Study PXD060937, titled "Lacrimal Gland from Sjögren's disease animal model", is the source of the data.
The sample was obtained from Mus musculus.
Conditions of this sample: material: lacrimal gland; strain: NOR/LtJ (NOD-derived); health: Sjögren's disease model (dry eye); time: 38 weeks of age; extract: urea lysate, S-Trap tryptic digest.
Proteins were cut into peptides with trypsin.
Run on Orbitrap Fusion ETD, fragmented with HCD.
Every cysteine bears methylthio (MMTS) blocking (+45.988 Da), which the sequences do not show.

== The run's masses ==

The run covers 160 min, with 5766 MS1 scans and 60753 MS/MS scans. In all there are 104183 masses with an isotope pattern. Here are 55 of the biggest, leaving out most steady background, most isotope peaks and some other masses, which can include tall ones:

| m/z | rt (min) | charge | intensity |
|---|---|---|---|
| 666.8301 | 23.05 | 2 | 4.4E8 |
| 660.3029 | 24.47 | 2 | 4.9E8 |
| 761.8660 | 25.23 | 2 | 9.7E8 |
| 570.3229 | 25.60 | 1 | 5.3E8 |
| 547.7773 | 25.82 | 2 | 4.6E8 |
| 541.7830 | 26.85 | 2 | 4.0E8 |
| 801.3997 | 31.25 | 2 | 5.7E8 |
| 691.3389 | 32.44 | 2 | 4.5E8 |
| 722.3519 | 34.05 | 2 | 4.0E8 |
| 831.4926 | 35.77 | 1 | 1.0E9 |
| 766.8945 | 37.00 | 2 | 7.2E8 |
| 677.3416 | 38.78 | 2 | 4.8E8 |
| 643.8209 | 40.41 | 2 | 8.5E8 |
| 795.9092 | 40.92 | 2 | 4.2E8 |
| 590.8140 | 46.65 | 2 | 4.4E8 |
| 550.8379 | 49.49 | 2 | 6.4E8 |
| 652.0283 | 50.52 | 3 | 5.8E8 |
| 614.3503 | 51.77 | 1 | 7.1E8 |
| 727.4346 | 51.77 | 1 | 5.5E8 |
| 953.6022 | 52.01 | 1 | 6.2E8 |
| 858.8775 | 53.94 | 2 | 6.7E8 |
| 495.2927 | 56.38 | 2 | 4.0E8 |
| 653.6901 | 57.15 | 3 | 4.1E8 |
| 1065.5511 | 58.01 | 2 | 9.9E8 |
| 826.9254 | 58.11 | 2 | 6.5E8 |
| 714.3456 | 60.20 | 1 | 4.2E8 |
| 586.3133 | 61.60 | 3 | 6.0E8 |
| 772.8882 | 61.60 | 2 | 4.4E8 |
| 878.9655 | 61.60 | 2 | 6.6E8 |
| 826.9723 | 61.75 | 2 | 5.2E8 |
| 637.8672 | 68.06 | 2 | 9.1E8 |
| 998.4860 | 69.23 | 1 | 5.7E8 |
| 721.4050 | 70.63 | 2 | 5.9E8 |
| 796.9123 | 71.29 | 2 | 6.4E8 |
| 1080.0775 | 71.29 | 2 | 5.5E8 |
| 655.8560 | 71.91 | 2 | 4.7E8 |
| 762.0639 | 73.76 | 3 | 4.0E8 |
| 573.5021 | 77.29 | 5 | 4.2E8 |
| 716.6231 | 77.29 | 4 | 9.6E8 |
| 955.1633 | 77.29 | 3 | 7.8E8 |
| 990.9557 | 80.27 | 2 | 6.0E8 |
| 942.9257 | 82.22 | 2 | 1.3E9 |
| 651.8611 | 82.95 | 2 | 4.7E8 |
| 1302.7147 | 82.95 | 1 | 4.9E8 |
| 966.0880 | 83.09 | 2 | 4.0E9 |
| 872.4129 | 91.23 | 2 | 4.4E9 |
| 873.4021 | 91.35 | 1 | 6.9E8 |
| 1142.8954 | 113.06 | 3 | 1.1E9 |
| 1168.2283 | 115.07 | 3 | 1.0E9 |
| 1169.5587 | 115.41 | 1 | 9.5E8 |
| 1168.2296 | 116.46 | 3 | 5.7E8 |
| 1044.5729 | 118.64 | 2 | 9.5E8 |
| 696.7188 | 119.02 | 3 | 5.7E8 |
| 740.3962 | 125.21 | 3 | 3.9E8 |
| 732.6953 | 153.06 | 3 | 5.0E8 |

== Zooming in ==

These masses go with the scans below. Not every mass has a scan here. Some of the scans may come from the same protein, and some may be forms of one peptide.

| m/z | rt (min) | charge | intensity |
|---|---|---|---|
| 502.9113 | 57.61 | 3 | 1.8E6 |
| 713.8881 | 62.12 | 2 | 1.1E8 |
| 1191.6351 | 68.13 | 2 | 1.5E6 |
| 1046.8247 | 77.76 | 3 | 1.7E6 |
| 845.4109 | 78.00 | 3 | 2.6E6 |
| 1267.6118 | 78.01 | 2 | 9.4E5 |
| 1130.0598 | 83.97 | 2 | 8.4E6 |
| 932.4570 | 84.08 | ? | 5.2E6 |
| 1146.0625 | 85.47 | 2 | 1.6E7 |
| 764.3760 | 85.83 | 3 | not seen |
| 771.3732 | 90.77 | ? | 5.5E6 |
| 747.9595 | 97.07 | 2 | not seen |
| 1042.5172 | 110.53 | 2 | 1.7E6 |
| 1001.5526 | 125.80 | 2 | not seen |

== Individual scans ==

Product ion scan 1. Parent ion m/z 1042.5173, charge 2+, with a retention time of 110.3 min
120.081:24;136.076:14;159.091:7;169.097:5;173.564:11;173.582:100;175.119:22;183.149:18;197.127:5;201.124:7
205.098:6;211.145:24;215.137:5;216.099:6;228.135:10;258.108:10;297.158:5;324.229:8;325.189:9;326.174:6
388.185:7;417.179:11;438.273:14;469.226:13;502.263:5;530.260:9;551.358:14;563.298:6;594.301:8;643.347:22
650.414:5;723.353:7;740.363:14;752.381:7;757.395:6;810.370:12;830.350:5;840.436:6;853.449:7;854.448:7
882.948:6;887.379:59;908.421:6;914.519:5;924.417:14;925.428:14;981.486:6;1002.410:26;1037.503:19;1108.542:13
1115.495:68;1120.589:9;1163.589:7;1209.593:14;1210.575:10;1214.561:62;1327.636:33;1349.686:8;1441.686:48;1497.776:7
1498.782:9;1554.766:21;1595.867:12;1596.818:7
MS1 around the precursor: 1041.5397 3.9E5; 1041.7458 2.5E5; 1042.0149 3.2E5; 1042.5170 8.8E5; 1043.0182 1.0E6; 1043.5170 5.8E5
First choice: GFDPLLNLVLDGTMEYMR
ID confidence: 99%
Alternatives: none close
Peak identities:
120.081  F immonium
136.076  Y immonium
175.119  y1
183.149  int. PL-CO
205.098  b2
211.145  int. PL
228.135  int. LN
324.229  int. PLL
326.174  int. DPL
417.179  b4
438.273  int. PLLN
469.226  y3
530.260  b5
551.358  int. PLLNL
643.347  b6
740.363  b7-NH3
757.395  b7
830.350  y6
853.449  b8-NH3
882.948  y15 2+
887.379  y7
1002.410  y8
1115.495  y9
1214.561  y10
1327.636  y11
1441.686  y12
1554.766  y13

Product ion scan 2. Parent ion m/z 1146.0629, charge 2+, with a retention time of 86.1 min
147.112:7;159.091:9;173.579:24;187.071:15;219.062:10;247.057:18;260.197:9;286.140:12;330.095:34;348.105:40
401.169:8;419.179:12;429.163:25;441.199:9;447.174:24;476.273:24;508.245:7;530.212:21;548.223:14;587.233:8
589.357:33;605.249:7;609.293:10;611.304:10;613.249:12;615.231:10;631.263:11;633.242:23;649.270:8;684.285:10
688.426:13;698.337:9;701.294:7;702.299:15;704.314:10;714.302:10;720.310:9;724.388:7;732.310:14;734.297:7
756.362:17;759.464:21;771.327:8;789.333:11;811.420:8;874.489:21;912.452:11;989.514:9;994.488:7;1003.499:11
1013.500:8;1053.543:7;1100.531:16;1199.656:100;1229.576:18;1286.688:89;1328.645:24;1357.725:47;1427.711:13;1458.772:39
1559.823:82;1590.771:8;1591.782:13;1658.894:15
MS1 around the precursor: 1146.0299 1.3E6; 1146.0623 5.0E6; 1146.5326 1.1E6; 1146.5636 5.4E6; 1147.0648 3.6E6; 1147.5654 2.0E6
First choice: GEVPCTVTTASPLDDAVLSELK
ID confidence: 99%
Alternatives: none close
Peak identities:
147.112  y1
187.071  b2
219.062  int. PC-CO
247.057  int. PC
260.197  y2
286.140  b3
330.095  int. PCT-H2O
348.105  int. PCT
401.169  int. DDAV
441.199  int. PLDD
447.174  int. VPCT
476.273  y4
548.223  int. PCTVT
589.357  y5
605.249  a6
611.304  int. PLDDAV
615.231  b6-H2O
633.242  b6
649.270  int. PCTVTT
688.426  y6
704.314  a7
714.302  b7-H2O
732.310  b7
759.464  y7
874.489  y8
989.514  y9
994.488  y19-H2O 2+
1003.499  y19 2+
1199.656  y11
1286.688  y12
1357.725  y13
1458.772  y14
1559.823  y15
1658.894  y16
Apparently also in the isolation window: WGEAGAEYVVESTGVFTTMEK (2+, m/z 1146.03): y4 508.245, y5 609.293, b7 701.294, y6 756.362, y8 912.452, y9 1013.500, y10 1100.531, y11 1229.576, y12 1328.645, y13 1427.711, y14 1590.771

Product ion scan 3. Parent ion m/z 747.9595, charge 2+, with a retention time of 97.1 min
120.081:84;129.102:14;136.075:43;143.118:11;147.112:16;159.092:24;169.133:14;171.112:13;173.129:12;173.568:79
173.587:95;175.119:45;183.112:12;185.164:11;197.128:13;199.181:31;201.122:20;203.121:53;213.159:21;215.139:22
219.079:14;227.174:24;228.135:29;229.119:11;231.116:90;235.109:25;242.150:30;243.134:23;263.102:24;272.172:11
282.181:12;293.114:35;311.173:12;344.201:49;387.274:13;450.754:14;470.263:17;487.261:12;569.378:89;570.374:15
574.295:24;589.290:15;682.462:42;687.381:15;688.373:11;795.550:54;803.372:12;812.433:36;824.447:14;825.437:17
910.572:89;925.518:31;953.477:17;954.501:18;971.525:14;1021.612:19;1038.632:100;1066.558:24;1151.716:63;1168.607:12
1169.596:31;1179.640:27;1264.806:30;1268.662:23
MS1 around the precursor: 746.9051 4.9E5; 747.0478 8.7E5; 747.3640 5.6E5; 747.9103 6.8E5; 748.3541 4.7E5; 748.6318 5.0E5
First choice: MVILQDLLPALIR
ID confidence: 99%
Alternatives: none close
Peak identities:
175.119  y1
203.121  a2
231.116  b2
282.181  int. LPA
344.201  b3
470.263  int. ILQD
569.378  y5
682.462  y6
795.550  y7
910.572  y8
1021.612  y9-NH3
1038.632  y9
1151.716  y10
1264.806  y11

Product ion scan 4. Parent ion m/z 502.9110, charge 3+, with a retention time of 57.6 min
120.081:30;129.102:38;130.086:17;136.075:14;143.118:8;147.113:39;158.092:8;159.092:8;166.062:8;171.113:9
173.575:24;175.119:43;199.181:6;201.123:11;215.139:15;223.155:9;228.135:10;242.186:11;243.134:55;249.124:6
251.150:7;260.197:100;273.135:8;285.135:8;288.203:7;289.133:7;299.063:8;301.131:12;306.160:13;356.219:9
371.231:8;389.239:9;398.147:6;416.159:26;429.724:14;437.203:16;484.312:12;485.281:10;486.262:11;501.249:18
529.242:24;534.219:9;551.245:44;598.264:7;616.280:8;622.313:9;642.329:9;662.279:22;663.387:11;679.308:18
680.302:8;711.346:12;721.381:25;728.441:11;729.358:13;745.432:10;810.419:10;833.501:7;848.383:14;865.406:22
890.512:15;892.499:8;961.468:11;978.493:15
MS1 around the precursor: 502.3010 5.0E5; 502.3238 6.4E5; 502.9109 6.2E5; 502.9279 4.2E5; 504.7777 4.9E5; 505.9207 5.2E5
First choice: LDYHISVQNMMR
ID confidence: 99%
Alternatives: none close
Peak identities:
136.075  Y immonium
158.092  y1-NH3
175.119  y1
201.123  a2
289.133  y2-NH3
306.160  y2
416.159  int. DYH
437.203  y3
501.249  a4
529.242  b4
534.219  y4-NH3
551.245  y4
642.329  b5
662.279  y5-NH3
679.308  y5
711.346  b6-H2O
729.358  b6
810.419  b7-H2O
848.383  y7-NH3
865.406  y7
961.468  y8-NH3
978.493  y8

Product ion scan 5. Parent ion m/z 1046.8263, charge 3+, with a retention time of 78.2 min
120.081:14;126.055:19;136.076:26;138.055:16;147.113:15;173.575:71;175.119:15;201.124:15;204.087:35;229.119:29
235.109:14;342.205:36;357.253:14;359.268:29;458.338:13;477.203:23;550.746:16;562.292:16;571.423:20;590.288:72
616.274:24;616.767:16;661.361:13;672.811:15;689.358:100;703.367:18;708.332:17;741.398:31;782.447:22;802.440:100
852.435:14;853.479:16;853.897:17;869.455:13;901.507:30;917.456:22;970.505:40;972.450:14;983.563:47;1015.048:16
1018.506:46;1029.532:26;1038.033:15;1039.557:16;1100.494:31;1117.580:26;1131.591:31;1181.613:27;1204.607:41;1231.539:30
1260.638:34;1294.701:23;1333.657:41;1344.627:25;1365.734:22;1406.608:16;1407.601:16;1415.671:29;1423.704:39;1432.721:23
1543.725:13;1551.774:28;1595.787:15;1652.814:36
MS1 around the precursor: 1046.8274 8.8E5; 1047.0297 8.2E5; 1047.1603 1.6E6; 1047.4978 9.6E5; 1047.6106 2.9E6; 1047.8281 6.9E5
First choice: AYAANSHQEQMLAQYVESFTQGSIEAHK
ID confidence: 99%
Alternatives: none close
Peak identities:
120.081  F immonium
136.076  Y immonium
147.113  y1
235.109  b2
550.746  b10 2+
616.274  b11 2+
672.811  b12 2+
708.332  b13 2+
741.398  y7
852.435  y8-NH3
853.897  b15 2+
869.455  y8
970.505  y9
1100.494  b10
1117.580  y10
1204.607  y11
1231.539  b11
1333.657  y12
1344.627  b12
1415.671  y13-NH3
1432.721  y13
1543.725  b14
1595.787  y14

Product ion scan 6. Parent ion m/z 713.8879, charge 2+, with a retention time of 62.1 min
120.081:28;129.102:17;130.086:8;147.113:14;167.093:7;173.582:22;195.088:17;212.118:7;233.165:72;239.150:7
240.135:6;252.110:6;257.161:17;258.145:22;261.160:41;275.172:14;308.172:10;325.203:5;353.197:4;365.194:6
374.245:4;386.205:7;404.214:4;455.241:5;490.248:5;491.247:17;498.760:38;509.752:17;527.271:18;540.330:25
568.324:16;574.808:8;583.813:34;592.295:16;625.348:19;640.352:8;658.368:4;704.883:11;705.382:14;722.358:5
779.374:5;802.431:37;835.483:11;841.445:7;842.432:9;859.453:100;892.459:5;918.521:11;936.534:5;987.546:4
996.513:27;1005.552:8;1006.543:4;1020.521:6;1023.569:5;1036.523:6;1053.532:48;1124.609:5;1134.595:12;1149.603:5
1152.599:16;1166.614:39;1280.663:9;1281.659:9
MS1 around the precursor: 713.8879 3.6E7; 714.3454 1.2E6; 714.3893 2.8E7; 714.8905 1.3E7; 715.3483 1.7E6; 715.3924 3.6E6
First choice: FILEEINRHQK
ID confidence: 90%
Alternatives: none close
Peak identities:
120.081  F immonium
129.102  y1-H2O
130.086  y1-NH3
147.113  y1
233.165  a2
258.145  y2-NH3
261.160  b2
275.172  y2
374.245  b3
527.271  y8 2+
568.324  y4
574.808  y9-H2O 2+
583.813  y9 2+
640.352  y10 2+
704.883  precursor-H2O 2+
705.382  precursor-NH3 2+
841.445  b7-H2O
842.432  b7-NH3
859.453  b7
1036.523  y8-NH3
1053.532  y8
1124.609  a9
1134.595  b9-H2O
1149.603  y9-NH3
1152.599  b9
1166.614  y9
1280.663  b10
1281.659  b10 isotope

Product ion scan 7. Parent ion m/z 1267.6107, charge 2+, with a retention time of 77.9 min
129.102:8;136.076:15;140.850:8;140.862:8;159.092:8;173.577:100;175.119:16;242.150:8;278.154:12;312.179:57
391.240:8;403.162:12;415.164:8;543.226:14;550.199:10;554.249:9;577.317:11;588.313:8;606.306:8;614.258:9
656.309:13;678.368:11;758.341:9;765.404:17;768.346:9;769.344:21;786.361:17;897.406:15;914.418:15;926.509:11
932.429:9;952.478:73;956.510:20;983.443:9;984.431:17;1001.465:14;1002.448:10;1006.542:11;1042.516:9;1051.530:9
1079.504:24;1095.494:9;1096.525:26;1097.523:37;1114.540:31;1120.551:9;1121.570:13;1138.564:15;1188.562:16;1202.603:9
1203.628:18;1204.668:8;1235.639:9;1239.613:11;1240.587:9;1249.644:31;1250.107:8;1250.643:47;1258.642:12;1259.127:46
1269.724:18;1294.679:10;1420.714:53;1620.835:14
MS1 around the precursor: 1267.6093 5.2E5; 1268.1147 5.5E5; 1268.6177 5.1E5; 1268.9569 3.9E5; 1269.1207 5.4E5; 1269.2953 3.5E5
First choice: QYQASAHQSIPAMDQLSTWLMK
ID confidence: 99%
Alternatives: none close
Peak identities:
129.102  y1-H2O
136.076  Y immonium
159.092  W immonium
278.154  y2
391.240  y3
403.162  b3-NH3
543.226  int. PAMDQ
577.317  y4
606.306  b11 2+
656.309  int. PAMDQL
678.368  y5
765.404  y6
768.346  b7-H2O
769.344  b7-NH3
786.361  b7
897.406  b8-NH3
914.418  b8
983.443  b9-H2O
984.431  b9-NH3
1001.465  b9
1006.542  y8
1096.525  b10-H2O
1097.523  b10-NH3
1114.540  b10
1120.551  b20-NH3 2+
1121.570  y9
1259.127  precursor-NH3 2+
1420.714  y12
1620.835  y14

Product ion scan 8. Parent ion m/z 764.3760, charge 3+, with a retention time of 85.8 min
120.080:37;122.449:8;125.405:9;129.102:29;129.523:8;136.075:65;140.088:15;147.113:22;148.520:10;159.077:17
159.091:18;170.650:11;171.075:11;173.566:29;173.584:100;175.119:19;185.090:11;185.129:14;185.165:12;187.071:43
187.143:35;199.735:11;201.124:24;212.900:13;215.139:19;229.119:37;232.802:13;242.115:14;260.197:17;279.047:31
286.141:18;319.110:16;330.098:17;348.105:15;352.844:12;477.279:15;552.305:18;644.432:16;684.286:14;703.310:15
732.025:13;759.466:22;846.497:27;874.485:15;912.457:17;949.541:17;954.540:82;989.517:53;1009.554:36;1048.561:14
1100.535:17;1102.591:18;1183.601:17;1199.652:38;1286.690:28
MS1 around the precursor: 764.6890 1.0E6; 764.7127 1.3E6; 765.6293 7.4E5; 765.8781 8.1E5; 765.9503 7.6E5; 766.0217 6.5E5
The same neutral mass as scan 2, at another charge and at about the same time. The peaks in common include scan 2's b3, y1, y2, y7, y8, y9, y11 and y12.
First choice: GEVPCTVTTASPLDDAVLSELK
ID confidence: 90%
Alternatives: none close
Peak identities:
129.102  y1-H2O
147.113  y1
159.077  a2
187.071  b2
260.197  y2
286.141  b3
348.105  int. PCT
759.466  y7
874.485  y8
989.517  y9
1102.591  y10
1199.652  y11
1286.690  y12

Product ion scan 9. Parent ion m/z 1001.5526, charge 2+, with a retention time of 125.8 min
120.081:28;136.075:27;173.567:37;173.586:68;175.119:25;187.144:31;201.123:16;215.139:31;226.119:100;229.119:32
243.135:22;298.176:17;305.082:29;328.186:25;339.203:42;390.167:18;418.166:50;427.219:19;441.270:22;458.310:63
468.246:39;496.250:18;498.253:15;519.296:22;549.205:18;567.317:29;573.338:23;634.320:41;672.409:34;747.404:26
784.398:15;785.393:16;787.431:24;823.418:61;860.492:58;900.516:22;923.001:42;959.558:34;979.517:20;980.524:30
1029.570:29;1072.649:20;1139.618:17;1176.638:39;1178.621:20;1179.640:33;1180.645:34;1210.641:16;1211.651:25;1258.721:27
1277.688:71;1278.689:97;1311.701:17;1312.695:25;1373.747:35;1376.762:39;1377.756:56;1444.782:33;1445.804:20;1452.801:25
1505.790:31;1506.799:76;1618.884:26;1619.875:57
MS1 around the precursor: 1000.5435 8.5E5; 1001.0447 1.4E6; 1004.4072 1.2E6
First choice: TITELADWLVLIDQMLK
ID confidence: 99%
Alternatives: none close
Peak identities:
187.144  a2
215.139  b2
298.176  b3-H2O
427.219  b4-H2O
519.296  y4
634.320  y5
747.404  y6
860.492  y7
959.558  y8
1072.649  y9
1258.721  y10
1373.747  y11
1444.782  y12

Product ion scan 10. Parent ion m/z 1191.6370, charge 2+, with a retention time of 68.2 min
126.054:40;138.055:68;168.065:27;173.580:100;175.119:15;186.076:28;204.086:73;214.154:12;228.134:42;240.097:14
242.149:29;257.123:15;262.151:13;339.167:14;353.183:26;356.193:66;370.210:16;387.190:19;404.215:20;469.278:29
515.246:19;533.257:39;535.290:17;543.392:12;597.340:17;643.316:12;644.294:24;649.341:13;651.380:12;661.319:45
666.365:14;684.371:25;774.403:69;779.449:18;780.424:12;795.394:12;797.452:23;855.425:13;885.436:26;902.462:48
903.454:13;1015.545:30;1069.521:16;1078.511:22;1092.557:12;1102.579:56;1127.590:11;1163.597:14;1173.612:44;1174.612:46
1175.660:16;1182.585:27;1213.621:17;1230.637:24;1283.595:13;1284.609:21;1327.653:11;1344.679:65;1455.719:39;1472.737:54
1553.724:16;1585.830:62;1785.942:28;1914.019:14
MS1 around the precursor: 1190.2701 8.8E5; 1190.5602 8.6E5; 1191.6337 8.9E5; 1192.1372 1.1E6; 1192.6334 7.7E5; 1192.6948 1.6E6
First choice: VQQLQSLLQNQSLQLQEQEK
ID confidence: 99%
Alternatives: none close
Peak identities:
214.154  int. QL-CO
228.134  b2
242.149  int. QL
257.123  int. QQ
339.167  b3-NH3
356.193  b3
370.210  int. QQL
387.190  y3-NH3
404.215  y3
469.278  b4
515.246  y4-H2O
533.257  y4
597.340  b5
644.294  y5-NH3
661.319  y5
666.365  b6-H2O
684.371  b6
774.403  y6
779.449  b7-H2O
780.424  b7-NH3
797.452  b7
885.436  y7-NH3
902.462  y7
1015.545  y8
1102.579  y9
1213.621  y10-NH3
1230.637  y10
1327.653  y11-NH3
1344.679  y11
1455.719  y12-NH3
1472.737  y12
1585.830  y13
1785.942  y15
1914.019  y16

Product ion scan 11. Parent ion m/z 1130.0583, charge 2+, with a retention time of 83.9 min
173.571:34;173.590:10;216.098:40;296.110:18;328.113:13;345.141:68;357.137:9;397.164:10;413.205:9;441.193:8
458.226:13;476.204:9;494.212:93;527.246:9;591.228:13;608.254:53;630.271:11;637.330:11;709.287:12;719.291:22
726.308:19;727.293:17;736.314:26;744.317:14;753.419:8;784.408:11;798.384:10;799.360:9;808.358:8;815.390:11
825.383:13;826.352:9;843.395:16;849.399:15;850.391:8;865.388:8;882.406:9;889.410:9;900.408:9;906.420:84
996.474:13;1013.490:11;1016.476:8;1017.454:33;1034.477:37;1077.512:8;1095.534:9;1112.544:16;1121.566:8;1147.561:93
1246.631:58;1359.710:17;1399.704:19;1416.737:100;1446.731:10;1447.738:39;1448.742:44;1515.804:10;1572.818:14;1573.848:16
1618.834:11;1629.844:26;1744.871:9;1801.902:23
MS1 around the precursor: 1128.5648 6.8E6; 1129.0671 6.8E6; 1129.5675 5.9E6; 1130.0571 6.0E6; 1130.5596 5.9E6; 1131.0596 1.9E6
First choice: TNELGDGGVGLVLQGLQNPTCK
ID confidence: 99%
Alternatives: none close
Peak identities:
216.098  b2
296.110  y2
328.113  b3-NH3
345.141  b3
397.164  y3
441.193  b4-NH3
458.226  b4
476.204  y4-H2O
494.212  y4
591.228  y5-NH3
608.254  y5
630.271  b6
719.291  y6-NH3
726.308  b8-H2O
727.293  b8-NH3
736.314  y6
744.317  b8
815.390  a9
825.383  b9-H2O
826.352  b9-NH3
843.395  b9
849.399  y7
882.406  b10-H2O
900.408  b10
906.420  y8
996.474  b11-NH3
1013.490  b11
1016.476  y9-H2O
1017.454  y9-NH3
1034.477  y9
1095.534  b12-NH3
1147.561  y10
1246.631  y11
1359.710  y12
1399.704  y13-NH3
1416.737  y13
1515.804  y14
1572.818  y15
1629.844  y16
1744.871  y17
1801.902  y18

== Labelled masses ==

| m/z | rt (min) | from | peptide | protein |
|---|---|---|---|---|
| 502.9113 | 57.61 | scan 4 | LDYHISVQNMMR | Atp5pb |
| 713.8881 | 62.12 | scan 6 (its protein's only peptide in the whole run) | FILEEINRHQK | Cyp2c70 (rests on one peptide) |
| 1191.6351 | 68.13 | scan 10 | VQQLQSLLQNQSLQLQEQEK | Traf3ip3 |
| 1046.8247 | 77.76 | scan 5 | AYAANSHQEQMLAQYVESFTQGSIEAHK | Dpp3 |
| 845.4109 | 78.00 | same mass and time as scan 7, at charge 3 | QYQASAHQSIPAMDQLSTWLMK | Acad11 |
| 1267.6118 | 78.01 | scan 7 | QYQASAHQSIPAMDQLSTWLMK | Acad11 |
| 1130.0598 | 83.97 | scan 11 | TNELGDGGVGLVLQGLQNPTCK | Rnh1 |
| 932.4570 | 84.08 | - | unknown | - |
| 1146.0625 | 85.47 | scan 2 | GEVPCTVTTASPLDDAVLSELK | Atp5po |
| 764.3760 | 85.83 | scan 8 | GEVPCTVTTASPLDDAVLSELK | Atp5po |
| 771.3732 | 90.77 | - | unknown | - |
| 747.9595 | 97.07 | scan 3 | MVILQDLLPALIR | Traf3ip3 |
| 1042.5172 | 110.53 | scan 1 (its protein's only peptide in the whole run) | GFDPLLNLVLDGTMEYMR | Lsm7 (rests on one peptide) |
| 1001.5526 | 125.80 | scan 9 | TITELADWLVLIDQMLK | Utrn |

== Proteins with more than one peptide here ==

- Scans 3 and 10: 2 peptides of TRAF3-interacting JNK-activating modulator (Traf3ip3, Q8C0G2). These scans cover residues 216-228 and 414-433 of its 513 residues.